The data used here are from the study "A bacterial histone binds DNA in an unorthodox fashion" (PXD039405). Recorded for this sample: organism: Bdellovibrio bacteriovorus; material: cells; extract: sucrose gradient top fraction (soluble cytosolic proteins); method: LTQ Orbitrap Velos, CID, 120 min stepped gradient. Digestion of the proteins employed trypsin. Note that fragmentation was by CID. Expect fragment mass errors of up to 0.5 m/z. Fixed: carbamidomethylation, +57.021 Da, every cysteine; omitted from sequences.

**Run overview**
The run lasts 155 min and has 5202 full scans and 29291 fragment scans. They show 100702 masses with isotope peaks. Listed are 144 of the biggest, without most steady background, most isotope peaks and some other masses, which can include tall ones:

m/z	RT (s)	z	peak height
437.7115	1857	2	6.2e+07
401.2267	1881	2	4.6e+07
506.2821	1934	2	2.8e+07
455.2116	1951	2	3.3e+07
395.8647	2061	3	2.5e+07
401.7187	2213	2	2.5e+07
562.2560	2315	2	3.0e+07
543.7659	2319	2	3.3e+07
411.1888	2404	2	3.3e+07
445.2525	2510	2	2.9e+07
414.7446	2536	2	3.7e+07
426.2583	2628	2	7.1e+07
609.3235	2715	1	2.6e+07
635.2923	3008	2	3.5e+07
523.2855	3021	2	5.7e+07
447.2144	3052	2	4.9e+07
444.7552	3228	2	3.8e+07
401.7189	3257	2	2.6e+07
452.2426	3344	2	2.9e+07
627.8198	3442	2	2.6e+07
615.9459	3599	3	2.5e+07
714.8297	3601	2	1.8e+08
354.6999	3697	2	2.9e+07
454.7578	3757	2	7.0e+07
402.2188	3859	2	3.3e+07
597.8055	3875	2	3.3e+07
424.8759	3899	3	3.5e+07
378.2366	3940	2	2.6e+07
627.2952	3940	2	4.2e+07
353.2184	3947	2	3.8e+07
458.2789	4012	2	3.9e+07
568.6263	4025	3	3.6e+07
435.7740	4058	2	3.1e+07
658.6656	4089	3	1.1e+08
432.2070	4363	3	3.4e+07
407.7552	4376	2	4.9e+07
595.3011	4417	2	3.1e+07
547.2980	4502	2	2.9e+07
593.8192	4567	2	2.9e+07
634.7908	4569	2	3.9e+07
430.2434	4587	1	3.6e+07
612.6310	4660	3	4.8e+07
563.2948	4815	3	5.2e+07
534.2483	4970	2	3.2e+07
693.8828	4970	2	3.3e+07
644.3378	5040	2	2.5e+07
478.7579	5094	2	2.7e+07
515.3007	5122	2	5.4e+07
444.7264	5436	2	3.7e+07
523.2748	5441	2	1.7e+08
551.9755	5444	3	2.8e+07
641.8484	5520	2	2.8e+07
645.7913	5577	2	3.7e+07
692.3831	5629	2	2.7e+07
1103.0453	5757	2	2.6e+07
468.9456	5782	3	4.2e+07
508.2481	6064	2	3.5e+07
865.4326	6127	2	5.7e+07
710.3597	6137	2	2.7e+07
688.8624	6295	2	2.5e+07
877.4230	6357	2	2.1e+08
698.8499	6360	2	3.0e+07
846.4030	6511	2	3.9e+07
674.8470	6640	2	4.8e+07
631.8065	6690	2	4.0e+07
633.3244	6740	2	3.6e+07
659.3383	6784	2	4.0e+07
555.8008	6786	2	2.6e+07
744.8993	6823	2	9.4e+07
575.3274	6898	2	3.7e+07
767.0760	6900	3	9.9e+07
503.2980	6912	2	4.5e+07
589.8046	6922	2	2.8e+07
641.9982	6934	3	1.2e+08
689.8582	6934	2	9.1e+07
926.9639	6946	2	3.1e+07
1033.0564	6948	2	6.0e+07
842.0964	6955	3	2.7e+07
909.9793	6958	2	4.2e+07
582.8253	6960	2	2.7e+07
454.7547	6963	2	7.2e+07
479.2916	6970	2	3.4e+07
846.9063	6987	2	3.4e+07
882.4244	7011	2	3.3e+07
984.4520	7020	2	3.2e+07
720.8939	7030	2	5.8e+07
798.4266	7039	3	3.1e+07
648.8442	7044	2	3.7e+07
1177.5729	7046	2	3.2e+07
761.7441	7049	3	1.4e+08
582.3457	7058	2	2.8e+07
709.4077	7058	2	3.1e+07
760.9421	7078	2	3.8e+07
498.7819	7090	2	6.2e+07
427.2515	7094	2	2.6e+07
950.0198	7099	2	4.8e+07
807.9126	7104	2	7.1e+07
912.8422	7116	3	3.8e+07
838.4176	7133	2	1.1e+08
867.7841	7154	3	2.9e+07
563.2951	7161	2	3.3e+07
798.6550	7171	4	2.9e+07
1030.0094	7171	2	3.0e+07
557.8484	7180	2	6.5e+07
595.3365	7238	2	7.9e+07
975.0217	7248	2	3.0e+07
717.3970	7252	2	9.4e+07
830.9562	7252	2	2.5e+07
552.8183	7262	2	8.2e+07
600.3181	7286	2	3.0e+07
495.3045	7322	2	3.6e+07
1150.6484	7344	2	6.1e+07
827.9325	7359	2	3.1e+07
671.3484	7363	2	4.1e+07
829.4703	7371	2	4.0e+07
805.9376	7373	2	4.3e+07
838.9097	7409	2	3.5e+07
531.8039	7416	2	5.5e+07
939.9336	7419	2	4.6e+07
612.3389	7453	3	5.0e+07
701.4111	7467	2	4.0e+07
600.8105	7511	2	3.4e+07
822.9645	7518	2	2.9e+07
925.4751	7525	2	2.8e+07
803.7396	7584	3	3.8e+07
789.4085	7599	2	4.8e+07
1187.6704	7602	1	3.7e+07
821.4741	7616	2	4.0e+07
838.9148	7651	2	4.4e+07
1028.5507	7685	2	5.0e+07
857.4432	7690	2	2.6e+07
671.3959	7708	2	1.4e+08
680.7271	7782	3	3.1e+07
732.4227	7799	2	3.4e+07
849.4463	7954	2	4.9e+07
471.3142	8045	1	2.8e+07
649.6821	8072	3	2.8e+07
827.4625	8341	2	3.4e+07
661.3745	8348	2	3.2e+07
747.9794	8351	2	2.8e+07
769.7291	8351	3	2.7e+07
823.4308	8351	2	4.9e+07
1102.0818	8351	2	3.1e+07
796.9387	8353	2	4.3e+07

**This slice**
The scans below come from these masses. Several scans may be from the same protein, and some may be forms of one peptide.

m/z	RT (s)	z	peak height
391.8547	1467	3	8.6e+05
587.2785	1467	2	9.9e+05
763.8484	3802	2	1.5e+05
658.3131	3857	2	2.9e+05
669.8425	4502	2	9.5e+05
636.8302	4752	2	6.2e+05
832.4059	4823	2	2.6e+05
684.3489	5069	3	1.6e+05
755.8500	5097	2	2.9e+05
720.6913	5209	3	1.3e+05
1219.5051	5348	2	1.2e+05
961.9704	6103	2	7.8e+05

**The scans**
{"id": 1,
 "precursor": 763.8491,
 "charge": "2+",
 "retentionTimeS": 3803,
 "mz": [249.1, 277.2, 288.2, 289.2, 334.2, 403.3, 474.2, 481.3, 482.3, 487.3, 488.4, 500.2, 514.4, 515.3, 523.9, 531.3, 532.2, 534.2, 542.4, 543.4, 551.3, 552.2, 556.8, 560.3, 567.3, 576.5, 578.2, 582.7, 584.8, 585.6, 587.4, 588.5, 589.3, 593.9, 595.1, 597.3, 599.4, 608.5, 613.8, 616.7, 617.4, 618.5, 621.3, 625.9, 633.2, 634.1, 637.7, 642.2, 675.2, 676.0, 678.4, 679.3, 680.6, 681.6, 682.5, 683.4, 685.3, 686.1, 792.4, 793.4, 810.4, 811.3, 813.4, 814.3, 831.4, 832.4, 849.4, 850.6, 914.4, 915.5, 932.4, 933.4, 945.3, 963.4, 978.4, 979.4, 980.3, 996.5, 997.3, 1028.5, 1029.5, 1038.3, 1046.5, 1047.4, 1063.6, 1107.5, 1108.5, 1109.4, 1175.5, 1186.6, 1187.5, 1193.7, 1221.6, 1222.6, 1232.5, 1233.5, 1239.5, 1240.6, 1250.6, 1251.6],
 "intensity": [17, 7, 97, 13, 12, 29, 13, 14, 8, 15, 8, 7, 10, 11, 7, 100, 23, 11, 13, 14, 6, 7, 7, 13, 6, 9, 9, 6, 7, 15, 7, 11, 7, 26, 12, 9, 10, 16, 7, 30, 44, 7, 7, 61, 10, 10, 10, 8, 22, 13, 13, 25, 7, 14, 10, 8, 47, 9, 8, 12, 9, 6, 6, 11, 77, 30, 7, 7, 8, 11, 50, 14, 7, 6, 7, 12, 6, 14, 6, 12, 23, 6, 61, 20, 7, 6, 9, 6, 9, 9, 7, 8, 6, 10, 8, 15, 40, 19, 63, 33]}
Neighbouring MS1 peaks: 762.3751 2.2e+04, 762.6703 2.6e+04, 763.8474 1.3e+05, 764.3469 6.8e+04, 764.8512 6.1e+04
Peak labels:
ion	m/z
y2 +LR	288.2
y3 +D	403.3
y4 +A	474.2
y5 +G	531.3
y8 +NGE	831.4
y9 +T	932.4
y10 +N	1046.5
y10(2+)	523.9
y11(2+) +M(ox)	597.3
y12 +G	1250.6
y12(2+)	625.9
b2 +IY	277.2
b3 +G	334.2
b4 +M(ox)	481.3
b7 +NTN	810.4
b9 +GE	996.5
b12 +GAD	1239.5
y6-18	642.2
y8-18	813.4
y8-17	814.3
y10-18	1028.5
y10-17	1029.5
y11-18	1175.5
y12-18	1232.5
y12-17	1233.5
b5-17	578.2
b6-18	678.4
b6-17	679.3
b7-18	792.4
b8-18	849.4
b9-18	978.4
b9-17	979.4
b11-17	1107.5
b12-18	1221.6
a2	249.1
a5	567.3
y5 iso1	532.2
y8 iso1	832.4
y9 iso1	933.4
b9-17 iso1	980.3
b9 iso1	997.3
y10 iso1	1047.4
b12 iso1	1240.6
y12 iso1	1251.6
Assignment: IYGM(ox)NTNGEGADLR (confidence 0.99)
Source protein: Right handed beta helix domain-containing protein (Bd1141, Q6MNU3)

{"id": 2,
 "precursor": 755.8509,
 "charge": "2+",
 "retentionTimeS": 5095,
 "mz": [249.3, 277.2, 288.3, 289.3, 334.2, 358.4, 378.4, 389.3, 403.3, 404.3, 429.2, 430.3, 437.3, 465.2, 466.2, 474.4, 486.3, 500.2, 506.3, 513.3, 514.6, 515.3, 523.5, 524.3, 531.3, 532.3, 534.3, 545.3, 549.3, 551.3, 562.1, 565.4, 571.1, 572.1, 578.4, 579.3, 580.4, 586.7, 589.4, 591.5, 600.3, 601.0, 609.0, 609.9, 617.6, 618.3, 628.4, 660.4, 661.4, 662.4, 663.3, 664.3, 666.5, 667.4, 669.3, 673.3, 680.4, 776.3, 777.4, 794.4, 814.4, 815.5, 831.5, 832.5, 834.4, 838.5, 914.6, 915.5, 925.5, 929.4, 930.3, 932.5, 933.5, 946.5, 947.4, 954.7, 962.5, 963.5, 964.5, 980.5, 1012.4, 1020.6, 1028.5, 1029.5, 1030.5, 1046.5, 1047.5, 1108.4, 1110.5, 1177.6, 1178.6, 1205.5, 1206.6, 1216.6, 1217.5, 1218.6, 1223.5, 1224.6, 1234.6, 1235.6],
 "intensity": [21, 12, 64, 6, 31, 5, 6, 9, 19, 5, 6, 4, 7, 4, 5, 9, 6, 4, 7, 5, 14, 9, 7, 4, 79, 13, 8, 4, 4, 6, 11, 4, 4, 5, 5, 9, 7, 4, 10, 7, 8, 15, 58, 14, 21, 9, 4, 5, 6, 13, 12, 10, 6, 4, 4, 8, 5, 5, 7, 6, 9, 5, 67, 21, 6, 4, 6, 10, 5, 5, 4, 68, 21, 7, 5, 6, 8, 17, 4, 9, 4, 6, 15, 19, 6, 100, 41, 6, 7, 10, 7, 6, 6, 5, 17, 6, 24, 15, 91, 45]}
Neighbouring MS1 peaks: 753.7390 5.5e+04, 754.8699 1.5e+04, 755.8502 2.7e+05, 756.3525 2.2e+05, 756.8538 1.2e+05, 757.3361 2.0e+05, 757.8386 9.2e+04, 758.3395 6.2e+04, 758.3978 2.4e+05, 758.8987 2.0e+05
Compared with scan 1, the neutral mass is about 16.00 Da lighter. The peaks in common include that scan's b3, y2, y3, y4, y5, y8, y9 and y10. Shifted by that mass, divided by the ion's charge: scan 1's b4 to 465.2, b7 to 794.4, b9 to 980.5, b12 to 1223.5, y11(2+) to 589.4.
Peak labels:
ion	m/z
y2 +LR	288.3
y3 +D	403.3
y4 +A	474.4
y5 +G	531.3
y6 +E	660.4
y8 +NG	831.5
y9 +T	932.5
y10 +N	1046.5
y11 +M	1177.6
y11(2+)	589.4
y12 +G	1234.6
b2 +IY	277.2
b3 +G	334.2
b4 +M	465.2
b5 +N	579.3
b6 +T	680.4
b7 +N	794.4
b9 +GE	980.5
b11 +GA	1108.4
b12 +D	1223.5
y8-17	814.4
y9-18	914.6
y9-17	915.5
y10-18	1028.5
y10-17	1029.5
y12-18	1216.6
y12-17	1217.5
y12-18(2+)	609.0
b6-18	662.4
b7-18	776.3
b7-17	777.4
b8-17	834.4
b9-18	962.5
b9-17	963.5
b12-18	1205.5
b12-17	1206.6
a2	249.3
a4	437.3
a5	551.3
y3 iso1	404.3
y5 iso1	532.3
y8-17 iso1	815.5
y8 iso1	832.5
y9 iso1	933.5
b9-17 iso1	964.5
y10-17 iso1	1030.5
y10 iso1	1047.5
y11 iso1	1178.6
y12-17 iso1	1218.6
b12 iso1	1224.6
y12 iso1	1235.6
Assignment: IYGMNTNGEGADLR (confidence 0.99)
Source protein: Right handed beta helix domain-containing protein (Bd1141, Q6MNU3)

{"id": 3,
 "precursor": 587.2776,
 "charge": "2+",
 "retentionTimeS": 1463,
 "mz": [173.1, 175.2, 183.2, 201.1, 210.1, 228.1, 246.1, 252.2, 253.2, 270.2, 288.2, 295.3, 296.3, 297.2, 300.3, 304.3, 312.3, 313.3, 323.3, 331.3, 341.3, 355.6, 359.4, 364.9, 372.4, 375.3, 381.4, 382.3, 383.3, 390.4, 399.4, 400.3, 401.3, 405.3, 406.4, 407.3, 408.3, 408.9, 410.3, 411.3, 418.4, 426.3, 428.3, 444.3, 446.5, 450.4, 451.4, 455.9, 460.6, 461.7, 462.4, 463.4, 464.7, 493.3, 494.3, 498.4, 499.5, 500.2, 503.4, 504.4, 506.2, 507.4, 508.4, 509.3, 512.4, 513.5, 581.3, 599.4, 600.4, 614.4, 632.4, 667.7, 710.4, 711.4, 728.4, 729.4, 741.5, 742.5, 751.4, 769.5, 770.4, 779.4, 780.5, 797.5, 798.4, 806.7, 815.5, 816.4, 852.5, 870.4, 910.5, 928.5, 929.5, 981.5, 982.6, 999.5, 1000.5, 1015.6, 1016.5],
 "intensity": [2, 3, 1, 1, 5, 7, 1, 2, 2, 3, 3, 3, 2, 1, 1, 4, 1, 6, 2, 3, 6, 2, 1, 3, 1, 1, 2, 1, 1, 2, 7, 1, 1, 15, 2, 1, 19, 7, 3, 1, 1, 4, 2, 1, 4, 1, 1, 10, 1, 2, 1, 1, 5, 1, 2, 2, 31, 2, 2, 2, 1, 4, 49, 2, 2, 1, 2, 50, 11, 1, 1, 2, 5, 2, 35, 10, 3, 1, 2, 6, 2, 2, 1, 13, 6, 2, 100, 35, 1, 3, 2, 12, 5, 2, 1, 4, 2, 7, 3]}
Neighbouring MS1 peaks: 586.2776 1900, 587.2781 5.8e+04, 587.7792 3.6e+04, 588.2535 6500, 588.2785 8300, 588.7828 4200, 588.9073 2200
Peak labels:
ion	m/z
y1 +R	175.2
y2 +E	304.3
y3 +T	405.3
y5 +GH	599.4
y6 +E	728.4
y6(2+)	364.9
y7 +S	815.5
y7(2+)	408.3
y8 +I	928.5
y9 +S	1015.6
y9(2+)	508.4
b8	769.5
b9 +T	870.4
b10 +E	999.5
y5-18	581.3
y6-18	710.4
y7-18	797.5
y8-18(2+)	455.9
y9-18(2+)	499.5
b3-18	228.1
b4-18	341.3
b10-18	981.5
a4	331.3
y3 iso1	406.4
y5 iso1	600.4
y6 iso1	729.4
b8 iso1	770.4
y7 iso1	816.4
y8 iso1	929.5
b10-18 iso1	982.6
b10 iso1	1000.5
y9 iso1	1016.5
Assignment: ASSISEGHTER (confidence 0.99)
Source protein: Right handed beta helix domain-containing protein (Bd1141, Q6MNU3)

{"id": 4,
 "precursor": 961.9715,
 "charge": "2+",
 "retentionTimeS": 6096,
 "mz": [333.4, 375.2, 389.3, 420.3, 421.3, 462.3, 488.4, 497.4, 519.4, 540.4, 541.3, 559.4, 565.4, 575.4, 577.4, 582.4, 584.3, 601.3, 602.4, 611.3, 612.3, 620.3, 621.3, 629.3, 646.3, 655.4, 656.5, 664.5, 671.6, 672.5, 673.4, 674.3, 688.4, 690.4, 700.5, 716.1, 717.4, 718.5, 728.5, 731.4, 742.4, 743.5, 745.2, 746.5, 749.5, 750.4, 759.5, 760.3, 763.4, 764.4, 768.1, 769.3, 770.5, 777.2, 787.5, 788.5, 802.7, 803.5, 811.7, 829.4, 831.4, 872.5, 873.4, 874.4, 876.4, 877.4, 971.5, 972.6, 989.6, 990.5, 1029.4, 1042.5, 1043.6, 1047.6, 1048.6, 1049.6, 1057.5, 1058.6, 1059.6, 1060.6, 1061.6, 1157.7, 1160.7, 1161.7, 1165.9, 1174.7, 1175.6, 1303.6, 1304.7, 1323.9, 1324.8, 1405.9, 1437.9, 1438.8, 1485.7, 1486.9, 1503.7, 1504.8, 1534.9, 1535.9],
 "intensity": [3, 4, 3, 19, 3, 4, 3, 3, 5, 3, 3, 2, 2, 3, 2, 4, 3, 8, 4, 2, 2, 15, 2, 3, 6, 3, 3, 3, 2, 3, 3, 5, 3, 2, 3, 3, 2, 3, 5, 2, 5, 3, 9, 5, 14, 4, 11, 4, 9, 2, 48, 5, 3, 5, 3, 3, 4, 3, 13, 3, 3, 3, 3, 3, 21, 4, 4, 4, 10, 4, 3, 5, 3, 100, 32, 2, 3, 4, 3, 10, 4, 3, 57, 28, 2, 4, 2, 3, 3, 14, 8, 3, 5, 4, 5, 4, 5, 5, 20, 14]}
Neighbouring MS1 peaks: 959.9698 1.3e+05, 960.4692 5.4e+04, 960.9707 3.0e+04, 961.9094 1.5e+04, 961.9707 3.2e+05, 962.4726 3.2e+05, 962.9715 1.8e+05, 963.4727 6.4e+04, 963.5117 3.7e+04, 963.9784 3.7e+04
Peak labels:
ion	m/z
y3 +ADK	333.4
y4 +S	420.3
y5 +V	519.4
y6 +T	620.3
y7 +E	749.5
y10 +LAN	1047.6
y11 +L	1160.7
y12 +Y	1323.9
y13 +N	1437.9
y14 +P	1534.9
y14(2+)	768.1
y15(2+) +S	811.7
b4	389.3
b7 +PNY	763.4
b8 +L	876.4
b9 +L	989.6
b10 +A	1060.6
b11 +N	1174.7
b12 +E	1303.6
b14 +TV	1503.7
y7-18	731.4
b7-18	745.2
b9-18	971.5
b10-18	1042.5
b14-18	1485.7
y4 iso1	421.3
y6 iso1	621.3
y7 iso1	750.4
b7 iso1	764.4
b8 iso1	877.4
b9 iso1	990.5
y10 iso1	1048.6
b10 iso1	1061.6
y11 iso1	1161.7
b11 iso1	1175.6
y12 iso1	1324.8
y13 iso1	1438.8
b14 iso1	1504.8
y14 iso1	1535.9
Assignment: VSDSPNYLLANETVSADK (confidence 0.99)
Source protein: Right handed beta helix domain-containing protein (Bd1141, Q6MNU3)

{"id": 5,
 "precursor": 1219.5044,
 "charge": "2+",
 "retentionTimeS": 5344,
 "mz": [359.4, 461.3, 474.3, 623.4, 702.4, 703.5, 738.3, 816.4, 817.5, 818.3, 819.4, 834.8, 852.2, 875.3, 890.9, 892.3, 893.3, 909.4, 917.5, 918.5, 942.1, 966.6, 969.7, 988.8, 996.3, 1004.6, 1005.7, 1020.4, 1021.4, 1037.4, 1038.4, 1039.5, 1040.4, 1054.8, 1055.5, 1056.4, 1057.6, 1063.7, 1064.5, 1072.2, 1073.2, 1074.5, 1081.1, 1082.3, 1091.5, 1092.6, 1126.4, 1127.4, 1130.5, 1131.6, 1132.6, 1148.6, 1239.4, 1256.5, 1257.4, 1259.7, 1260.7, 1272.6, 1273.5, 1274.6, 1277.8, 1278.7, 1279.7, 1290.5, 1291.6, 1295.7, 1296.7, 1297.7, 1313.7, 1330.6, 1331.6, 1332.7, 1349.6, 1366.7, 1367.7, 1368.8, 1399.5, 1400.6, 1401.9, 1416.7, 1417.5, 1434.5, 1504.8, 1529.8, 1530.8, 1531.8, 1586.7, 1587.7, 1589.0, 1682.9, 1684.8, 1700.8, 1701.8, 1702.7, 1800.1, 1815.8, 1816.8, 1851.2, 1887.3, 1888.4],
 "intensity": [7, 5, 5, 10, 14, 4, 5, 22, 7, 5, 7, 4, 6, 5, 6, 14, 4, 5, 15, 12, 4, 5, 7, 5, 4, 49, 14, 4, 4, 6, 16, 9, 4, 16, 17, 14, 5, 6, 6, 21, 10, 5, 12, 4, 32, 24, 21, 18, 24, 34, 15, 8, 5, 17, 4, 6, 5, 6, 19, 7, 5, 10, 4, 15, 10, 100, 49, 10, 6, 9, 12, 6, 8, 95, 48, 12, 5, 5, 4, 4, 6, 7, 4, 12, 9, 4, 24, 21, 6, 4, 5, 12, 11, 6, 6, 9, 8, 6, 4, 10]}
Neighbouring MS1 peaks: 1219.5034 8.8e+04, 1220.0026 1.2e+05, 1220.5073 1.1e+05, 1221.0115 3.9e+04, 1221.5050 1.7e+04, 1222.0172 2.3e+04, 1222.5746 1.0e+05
Peak labels:
ion	m/z
y3 +LAR	359.4
y4 +D	474.3
y6 +NN	702.4
y7 +N	816.4
y8 +T	917.5
y9 +S	1004.6
y10 +S	1091.5
y11 +G	1148.6
y12 +F	1295.7
y13 +A	1366.7
y14 +Y	1529.8
y15 +G	1586.7
y16 +N	1700.8
y17 +D	1815.8
y20(2+) +CNA	1081.1
b5	623.4
b6 +D	738.3
b7 +N	852.2
b8 +G	909.4
b11 +YAF	1290.5
b13 +GS	1434.5
y10-17	1074.5
y11-18	1130.5
y11-17	1131.6
y12-17	1278.7
y13-17	1349.6
y16-18	1682.9
b8-17	892.3
b9-17	1055.5
b10-17	1126.4
b11-18	1272.6
b11-17	1273.5
b13-18	1416.7
b13-17	1417.5
y20-18(2+) or b9	1072.2
y6 iso1	703.5
y7 iso1	817.5
b8-17 iso1	893.3
y9 iso1	1005.7
b9-17 iso1	1056.4
y10 iso1	1092.6
b10-17 iso1	1127.4
y11-17 iso1	1132.6
b11-17 iso1	1274.6
y12-17 iso1	1279.7
b11 iso1	1291.6
y12 iso1	1296.7
y13 iso1	1367.7
y14 iso1	1530.8
y15 iso1	1587.7
y16 iso1	1701.8
y17 iso1	1816.8
Assignment: NYCNADNGYAFGSSTNNNDLAR (confidence 0.99)
Source protein: Right handed beta helix domain-containing protein (Bd1141, Q6MNU3)

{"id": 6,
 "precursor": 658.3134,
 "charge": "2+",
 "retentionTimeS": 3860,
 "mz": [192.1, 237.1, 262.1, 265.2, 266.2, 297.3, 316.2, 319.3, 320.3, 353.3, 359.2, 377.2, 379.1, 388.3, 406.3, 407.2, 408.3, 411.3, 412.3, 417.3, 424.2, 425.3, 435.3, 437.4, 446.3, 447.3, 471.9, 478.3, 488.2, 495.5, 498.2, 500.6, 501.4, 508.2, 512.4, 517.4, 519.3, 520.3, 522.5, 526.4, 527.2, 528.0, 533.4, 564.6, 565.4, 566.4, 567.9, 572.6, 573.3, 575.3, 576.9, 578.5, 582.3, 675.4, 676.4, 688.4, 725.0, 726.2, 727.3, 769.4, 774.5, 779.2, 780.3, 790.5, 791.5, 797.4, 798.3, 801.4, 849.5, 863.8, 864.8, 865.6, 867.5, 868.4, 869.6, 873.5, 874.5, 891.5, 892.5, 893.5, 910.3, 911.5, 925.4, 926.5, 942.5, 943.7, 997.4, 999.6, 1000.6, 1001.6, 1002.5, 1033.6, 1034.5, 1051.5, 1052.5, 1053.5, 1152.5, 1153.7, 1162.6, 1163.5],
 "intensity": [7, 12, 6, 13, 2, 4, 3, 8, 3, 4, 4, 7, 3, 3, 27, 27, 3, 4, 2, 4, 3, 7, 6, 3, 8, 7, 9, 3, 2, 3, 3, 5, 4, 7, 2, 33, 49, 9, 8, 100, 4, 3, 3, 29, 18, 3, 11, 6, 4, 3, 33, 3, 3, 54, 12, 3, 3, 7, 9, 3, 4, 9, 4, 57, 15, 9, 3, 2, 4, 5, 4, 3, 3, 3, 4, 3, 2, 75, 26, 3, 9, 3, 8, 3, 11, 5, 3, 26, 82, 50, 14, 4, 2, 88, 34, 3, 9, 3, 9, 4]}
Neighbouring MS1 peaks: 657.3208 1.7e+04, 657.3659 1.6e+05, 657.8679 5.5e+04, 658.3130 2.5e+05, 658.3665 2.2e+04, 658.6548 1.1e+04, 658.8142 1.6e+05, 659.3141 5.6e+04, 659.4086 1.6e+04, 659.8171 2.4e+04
Peak labels:
ion	m/z
y3 +TAK	319.3
y4 +S	406.3
y5 +L	519.3
y7 +GV	675.4
y8 +D	790.5
y9 +T	891.5
y10 +C	1051.5
y11 +T	1152.5
y11(2+)	576.9
b2 +YT	265.2
b3 +C	425.3
b7	797.4
b8 +L	910.3
b9 +S	997.4
y4-18	388.3
y9-18	873.5
y10-18(2+)	517.4
y11-18(2+)	567.9
b3-18	407.2
b4-18	508.2
a2	237.1
a4	498.2
y10(2+) or b4	526.4
b3-18 iso1	408.3
y5 iso1	520.3
y7 iso1	676.4
y8 iso1	791.5
b7 iso1	798.3
y9 iso1	892.5
b8 iso1	911.5
y10 iso1	1052.5
y11 iso1	1153.7
Assignment: YTCTDGVLSTAK (confidence 0.99)
Source protein: Right handed beta helix domain-containing protein (Bd1141, Q6MNU3)

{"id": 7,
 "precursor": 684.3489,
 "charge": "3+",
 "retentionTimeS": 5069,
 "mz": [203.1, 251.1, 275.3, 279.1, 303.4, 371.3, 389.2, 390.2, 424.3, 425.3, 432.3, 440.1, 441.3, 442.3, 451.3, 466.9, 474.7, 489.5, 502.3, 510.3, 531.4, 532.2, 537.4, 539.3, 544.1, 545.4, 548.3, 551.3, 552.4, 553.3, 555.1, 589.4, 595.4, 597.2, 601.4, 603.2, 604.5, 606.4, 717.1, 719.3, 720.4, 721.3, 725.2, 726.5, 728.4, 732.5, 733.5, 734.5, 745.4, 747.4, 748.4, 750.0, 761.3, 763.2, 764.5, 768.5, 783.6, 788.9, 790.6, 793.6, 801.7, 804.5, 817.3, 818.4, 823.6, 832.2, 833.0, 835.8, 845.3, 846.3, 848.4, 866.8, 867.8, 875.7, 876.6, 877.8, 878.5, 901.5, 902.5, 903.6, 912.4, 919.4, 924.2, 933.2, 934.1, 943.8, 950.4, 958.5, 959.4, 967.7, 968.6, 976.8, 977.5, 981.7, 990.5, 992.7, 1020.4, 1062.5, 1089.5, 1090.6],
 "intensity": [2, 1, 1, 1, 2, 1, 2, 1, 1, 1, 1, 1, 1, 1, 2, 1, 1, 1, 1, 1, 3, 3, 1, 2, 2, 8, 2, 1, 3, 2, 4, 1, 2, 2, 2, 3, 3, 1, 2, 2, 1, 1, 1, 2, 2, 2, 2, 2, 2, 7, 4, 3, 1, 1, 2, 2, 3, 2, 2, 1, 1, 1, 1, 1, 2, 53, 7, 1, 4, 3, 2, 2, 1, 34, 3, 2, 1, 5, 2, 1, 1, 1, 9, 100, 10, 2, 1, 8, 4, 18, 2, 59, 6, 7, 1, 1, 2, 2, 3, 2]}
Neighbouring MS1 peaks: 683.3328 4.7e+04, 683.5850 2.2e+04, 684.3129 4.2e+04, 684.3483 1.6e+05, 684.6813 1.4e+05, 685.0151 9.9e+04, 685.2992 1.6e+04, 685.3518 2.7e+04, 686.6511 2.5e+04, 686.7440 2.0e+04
Against scan 4, the neutral mass is about 128.10 Da heavier. Recurring here: scan 4's b4. Moved by the same mass, divided by the ion's charge: that scan's y4 to 548.3 (y5 here), y14(2+) to 832.2 (y15(2+) here), y15(2+) to 875.7 (y16(2+) here).
Peak labels:
ion	m/z
y5	548.3
y10	1062.5
y14(2+)	783.6
y15(2+) +P	832.2
y16(2+) +S	875.7
y17(2+) +D	933.2
y18(2+) +S	976.8
b4	389.2
y17-18(2+)	924.2
y18-18(2+)	967.7
Assignment: VSDSPNYLLANETVSADKK (confidence 0.99)
Source protein: Right handed beta helix domain-containing protein (Bd1141, Q6MNU3)

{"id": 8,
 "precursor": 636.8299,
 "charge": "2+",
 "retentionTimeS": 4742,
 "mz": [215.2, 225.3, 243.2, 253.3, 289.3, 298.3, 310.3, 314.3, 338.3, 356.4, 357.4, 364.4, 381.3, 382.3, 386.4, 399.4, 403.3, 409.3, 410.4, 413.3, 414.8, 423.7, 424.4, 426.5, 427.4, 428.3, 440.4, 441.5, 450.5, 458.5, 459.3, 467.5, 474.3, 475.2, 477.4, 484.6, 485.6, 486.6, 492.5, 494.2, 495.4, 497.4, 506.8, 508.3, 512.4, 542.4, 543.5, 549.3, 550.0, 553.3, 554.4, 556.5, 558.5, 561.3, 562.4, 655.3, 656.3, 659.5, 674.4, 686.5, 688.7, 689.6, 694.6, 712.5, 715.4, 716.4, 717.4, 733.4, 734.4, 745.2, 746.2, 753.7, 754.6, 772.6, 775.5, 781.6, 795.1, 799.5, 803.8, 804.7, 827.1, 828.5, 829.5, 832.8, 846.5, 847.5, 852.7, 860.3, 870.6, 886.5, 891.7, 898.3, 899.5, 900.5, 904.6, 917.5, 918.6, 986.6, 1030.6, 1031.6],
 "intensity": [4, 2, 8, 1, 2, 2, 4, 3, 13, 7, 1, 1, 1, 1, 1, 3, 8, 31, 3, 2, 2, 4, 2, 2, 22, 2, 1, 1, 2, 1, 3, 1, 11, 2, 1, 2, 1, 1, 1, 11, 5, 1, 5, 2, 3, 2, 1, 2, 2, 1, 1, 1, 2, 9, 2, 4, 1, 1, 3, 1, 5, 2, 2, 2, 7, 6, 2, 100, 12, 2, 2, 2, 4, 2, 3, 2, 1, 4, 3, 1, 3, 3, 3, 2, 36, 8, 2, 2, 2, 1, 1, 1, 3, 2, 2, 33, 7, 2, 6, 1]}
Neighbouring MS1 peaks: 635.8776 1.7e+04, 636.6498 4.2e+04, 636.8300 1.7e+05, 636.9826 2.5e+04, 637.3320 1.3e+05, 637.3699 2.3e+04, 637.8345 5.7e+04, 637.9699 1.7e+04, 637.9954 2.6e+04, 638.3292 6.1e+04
Peak labels:
ion	m/z
y3 +NNR	403.3
y4 +A	474.3
y5 +S	561.3
y7 +DG	733.4
y8 +I	846.5
y9 +A	917.5
y9(2+)	459.3
y10 +I	1030.6
b2 +EL	243.2
b3 +I	356.4
b4 +A	427.4
b6 +ID	655.3
b8 +GS	799.5
y7-18	715.4
y8-18	828.5
y9-18	899.5
b3-18	338.3
b4-18	409.3
a2	215.2
a4	399.4
a5	512.4
b3 iso1	357.4
b4-18 iso1	410.4
b4 iso1	428.3
y4 iso1	475.2
y5 iso1	562.4
b6 iso1	656.3
y7 iso1	734.4
y8 iso1	847.5
y9 iso1	918.6
y10 iso1	1031.6
Assignment: ELIAIDGSANNR (confidence 0.99)
Source protein: Right handed beta helix domain-containing protein (Bd1141, Q6MNU3)

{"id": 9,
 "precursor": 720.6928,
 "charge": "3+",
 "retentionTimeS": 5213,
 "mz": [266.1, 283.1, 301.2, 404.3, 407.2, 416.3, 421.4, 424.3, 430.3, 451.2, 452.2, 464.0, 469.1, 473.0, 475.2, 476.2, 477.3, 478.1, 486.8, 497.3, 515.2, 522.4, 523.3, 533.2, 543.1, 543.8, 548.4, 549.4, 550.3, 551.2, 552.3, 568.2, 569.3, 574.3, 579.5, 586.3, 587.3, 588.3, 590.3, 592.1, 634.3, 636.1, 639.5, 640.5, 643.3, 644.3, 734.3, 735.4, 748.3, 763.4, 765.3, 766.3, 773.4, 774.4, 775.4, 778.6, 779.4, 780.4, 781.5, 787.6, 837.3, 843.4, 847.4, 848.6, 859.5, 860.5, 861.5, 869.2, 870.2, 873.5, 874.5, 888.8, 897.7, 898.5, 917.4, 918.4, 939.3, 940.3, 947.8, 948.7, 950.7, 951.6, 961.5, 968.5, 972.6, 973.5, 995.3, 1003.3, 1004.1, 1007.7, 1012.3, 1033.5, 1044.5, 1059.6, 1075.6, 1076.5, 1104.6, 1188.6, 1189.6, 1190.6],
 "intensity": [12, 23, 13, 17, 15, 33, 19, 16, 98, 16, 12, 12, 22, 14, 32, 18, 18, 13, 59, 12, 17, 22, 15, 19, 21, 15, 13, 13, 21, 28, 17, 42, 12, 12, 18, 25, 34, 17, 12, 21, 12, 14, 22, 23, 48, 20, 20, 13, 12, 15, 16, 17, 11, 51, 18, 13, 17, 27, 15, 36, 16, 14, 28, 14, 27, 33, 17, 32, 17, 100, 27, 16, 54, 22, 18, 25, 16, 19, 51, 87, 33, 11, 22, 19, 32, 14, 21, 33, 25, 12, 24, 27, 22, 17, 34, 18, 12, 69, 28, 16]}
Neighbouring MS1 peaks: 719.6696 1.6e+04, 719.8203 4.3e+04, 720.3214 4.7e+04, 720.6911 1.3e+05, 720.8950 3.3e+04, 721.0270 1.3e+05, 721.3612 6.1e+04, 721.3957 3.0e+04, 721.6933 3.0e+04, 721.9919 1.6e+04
Peak labels:
ion	m/z
y3 +YNK	424.3
y4 +Y	587.3
y5 +F	734.3
y6 +I	847.4
y7 +N	961.5
y8 +N	1075.6
y9 +I	1188.6
y15(2+)	897.7
y16(2+) +T	947.8
b2 +HQ	266.1
b5 +TPS	551.2
b8 +GNH	859.5
b8(2+)	430.3
b9 +I	972.6
b9(2+)	486.8
b14(2+)	787.6
b15(2+) +Y	869.2
b16(2+) +Y	950.7
b17(2+) +N	1007.7
y3-17	407.2
b6-18	590.3
y4 iso1	588.3
y6 iso1	848.6
b9 iso1	973.5
y8 iso1	1076.5
y9 iso1	1189.6
Assignment: HQTPSGNHIINNIFYYNK (confidence 0.99)
Source protein: Right handed beta helix domain-containing protein (Bd1141, Q6MNU3)

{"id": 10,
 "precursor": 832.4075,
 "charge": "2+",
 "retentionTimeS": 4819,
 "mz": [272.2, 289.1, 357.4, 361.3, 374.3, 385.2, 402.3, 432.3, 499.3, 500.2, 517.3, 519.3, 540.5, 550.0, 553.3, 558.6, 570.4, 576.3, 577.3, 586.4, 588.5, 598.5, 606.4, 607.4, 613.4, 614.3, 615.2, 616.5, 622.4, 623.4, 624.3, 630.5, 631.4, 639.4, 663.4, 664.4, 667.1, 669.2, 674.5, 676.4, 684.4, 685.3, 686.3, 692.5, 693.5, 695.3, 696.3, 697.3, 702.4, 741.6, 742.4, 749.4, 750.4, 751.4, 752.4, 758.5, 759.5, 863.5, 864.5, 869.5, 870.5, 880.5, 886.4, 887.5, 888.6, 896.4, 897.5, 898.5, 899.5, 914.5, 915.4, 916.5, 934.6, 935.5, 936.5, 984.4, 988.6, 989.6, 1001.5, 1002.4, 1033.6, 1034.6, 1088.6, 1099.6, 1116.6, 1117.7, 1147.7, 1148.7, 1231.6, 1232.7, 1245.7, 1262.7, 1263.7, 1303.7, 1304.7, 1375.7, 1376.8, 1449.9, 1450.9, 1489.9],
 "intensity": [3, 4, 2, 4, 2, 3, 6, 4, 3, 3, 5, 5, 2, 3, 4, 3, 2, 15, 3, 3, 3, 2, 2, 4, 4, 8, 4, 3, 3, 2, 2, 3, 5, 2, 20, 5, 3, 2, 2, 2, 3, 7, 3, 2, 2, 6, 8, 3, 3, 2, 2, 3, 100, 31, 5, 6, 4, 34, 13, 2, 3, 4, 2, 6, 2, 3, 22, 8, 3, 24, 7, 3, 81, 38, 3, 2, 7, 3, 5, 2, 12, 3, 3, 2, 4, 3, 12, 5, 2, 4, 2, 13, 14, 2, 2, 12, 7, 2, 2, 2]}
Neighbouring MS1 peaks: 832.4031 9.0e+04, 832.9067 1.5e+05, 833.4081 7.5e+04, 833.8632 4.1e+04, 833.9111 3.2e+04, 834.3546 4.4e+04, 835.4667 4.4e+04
Peak labels:
ion	m/z
y3 +SVR	361.3
y4 +A	432.3
y5 +S	519.3
y6 +G	576.3
y7 +S	663.4
y8 +S	750.4
y9 +I	863.5
y10 +A	934.6
y11 +V	1033.6
y12 +N	1147.7
y13 +D	1262.7
y14 +I	1375.7
b2 +CQ	289.1
b3 +I	402.3
b4 +D	517.3
b5 +N	631.4
b8 +VAI	914.5
b9 +S	1001.5
b10 +S	1088.6
b12 +GS	1232.7
b13 +A	1303.7
b2-17	272.2
b3-17	385.2
b4-18	499.3
b4-17	500.2
b5-18	613.4
b5-17	614.3
b8-18	896.4
b8-17	897.5
a6	702.4
y6 iso1	577.3
b5-17 iso1	615.2
y7 iso1	664.4
y8 iso1	751.4
y9 iso1	864.5
b8-17 iso1	898.5
b8 iso1	915.4
y10 iso1	935.5
b9 iso1	1002.4
y11 iso1	1034.6
y12 iso1	1148.7
b13 iso1	1304.7
y14 iso1	1376.8
Assignment: CQIDNVAISSGSASVR (confidence 0.99)
Source protein: Right handed beta helix domain-containing protein (Bd1141, Q6MNU3)

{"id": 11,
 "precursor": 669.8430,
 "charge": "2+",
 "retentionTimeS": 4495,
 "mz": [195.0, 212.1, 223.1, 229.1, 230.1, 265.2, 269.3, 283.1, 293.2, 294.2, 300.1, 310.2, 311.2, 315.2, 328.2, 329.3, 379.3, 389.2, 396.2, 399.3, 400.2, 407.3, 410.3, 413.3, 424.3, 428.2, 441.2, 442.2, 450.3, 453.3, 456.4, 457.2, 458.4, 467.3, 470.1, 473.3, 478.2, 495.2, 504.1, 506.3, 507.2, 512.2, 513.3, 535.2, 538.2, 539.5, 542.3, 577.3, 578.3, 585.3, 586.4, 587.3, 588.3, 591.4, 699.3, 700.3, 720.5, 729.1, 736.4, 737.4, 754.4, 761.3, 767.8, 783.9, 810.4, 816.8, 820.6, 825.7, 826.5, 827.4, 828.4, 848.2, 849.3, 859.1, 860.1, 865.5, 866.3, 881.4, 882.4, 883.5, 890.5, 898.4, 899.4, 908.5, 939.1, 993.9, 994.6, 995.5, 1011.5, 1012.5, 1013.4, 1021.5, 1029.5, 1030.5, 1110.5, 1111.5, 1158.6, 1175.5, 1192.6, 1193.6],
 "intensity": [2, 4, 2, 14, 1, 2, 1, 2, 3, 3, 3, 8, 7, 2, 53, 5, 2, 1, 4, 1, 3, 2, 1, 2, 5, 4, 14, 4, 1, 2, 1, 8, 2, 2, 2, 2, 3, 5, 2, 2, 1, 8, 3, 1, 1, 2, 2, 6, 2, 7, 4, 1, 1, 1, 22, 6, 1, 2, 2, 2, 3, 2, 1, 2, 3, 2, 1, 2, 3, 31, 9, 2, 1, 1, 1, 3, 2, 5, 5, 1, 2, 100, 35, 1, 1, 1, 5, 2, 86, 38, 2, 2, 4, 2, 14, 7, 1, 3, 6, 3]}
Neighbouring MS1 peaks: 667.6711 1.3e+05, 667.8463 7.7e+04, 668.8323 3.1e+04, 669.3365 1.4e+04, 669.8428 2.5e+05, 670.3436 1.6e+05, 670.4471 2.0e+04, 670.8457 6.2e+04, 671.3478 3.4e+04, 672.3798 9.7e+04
Peak labels:
ion	m/z
y3 +FYK	457.2
y4 +Q	585.3
y5 +N	699.3
y6 +Q	827.4
y7 +A	898.4
y8 +I	1011.5
y9 +V	1110.5
b2 +NN	229.1
b3 +V	328.2
b4 +I	441.2
b5 +A	512.2
b7 +QN	754.4
b8 +Q	882.4
b9 +F	1029.5
b10 +Y	1192.6
y6-17	810.4
y7-17	881.4
b2-17	212.1
b4-17	424.3
b5-17	495.2
b7-17	737.4
b10-17	1175.5
a3	300.1
y2 or b3-18	310.2
b4 iso1	442.2
y3 iso1	458.4
b5 iso1	513.3
y4 iso1	586.4
y5 iso1	700.3
y6 iso1	828.4
b8 iso1	883.5
y7 iso1	899.4
y8 iso1	1012.5
b9 iso1	1030.5
y9 iso1	1111.5
b10 iso1	1193.6
Assignment: NNVIAQNQFYK (confidence 0.99)
Source protein: Right handed beta helix domain-containing protein (Bd1141, Q6MNU3)

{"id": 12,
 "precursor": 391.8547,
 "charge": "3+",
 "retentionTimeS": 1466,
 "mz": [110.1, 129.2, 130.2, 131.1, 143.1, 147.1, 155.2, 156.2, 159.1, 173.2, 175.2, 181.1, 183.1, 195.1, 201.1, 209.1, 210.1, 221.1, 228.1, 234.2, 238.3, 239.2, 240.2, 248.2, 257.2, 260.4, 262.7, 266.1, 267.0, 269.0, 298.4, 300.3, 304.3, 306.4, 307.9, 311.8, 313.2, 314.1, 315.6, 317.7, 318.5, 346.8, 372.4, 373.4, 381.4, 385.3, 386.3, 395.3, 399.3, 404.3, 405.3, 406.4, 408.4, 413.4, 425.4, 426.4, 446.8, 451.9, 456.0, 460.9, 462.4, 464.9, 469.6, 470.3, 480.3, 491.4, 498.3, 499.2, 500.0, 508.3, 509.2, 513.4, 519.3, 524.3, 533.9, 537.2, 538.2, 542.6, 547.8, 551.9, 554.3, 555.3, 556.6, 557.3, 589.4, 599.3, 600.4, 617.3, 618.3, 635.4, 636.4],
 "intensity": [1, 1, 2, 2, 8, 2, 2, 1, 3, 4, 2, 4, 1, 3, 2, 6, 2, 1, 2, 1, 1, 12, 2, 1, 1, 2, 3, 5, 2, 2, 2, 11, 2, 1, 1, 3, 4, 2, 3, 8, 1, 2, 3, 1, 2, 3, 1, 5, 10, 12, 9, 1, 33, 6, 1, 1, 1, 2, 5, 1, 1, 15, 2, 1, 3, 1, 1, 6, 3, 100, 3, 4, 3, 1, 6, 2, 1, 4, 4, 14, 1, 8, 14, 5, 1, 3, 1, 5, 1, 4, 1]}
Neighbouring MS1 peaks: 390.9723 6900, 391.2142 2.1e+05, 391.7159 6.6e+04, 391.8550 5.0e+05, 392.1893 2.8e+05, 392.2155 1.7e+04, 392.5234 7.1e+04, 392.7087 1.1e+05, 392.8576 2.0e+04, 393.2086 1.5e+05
Same neutral mass as scan 3, in a different charge state and at about the same time. The peaks in common include scan 3's y5, y7(2+) and y9(2+).
Peak labels:
ion	m/z
y5	599.3
y5(2+)	300.3
y7(2+) +SE	408.4
y8(2+) +I	464.9
y9(2+) +S	508.3
y10(2+) +S	551.9
b2 +AS	159.1
y7-18(2+)	399.3
Assignment: ASSISEGHTER (confidence 0.99)
Source protein: Right handed beta helix domain-containing protein (Bd1141, Q6MNU3)

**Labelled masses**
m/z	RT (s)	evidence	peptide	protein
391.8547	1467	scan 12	ASSISEGHTER	Right handed beta helix domain-containing protein (Q6MNU3)
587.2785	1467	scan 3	ASSISEGHTER	Right handed beta helix domain-containing protein (Q6MNU3)
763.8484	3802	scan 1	IYGM(ox)NTNGEGADLR	Right handed beta helix domain-containing protein (Q6MNU3)
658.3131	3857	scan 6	YTCTDGVLSTAK	Right handed beta helix domain-containing protein (Q6MNU3)
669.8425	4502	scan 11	NNVIAQNQFYK	Right handed beta helix domain-containing protein (Q6MNU3)
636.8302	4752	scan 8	ELIAIDGSANNR	Right handed beta helix domain-containing protein (Q6MNU3)
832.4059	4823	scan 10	CQIDNVAISSGSASVR	Right handed beta helix domain-containing protein (Q6MNU3)
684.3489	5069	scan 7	VSDSPNYLLANETVSADKK	Right handed beta helix domain-containing protein (Q6MNU3)
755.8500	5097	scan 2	IYGMNTNGEGADLR	Right handed beta helix domain-containing protein (Q6MNU3)
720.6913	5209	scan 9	HQTPSGNHIINNIFYYNK	Right handed beta helix domain-containing protein (Q6MNU3)
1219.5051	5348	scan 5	NYCNADNGYAFGSSTNNNDLAR	Right handed beta helix domain-containing protein (Q6MNU3)
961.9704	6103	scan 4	VSDSPNYLLANETVSADK	Right handed beta helix domain-containing protein (Q6MNU3)

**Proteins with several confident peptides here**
- Scans 1, 2, 3, 4, 5, 6, 7, 8, 9, 10, 11 and 12: 10 peptides of Right handed beta helix domain-containing protein (Bd1141, Q6MNU3). These scans cover residues 144-168, 241-252, 280-297, 315-347, 356-374, 412-423 and 500-515 of its 546 residues.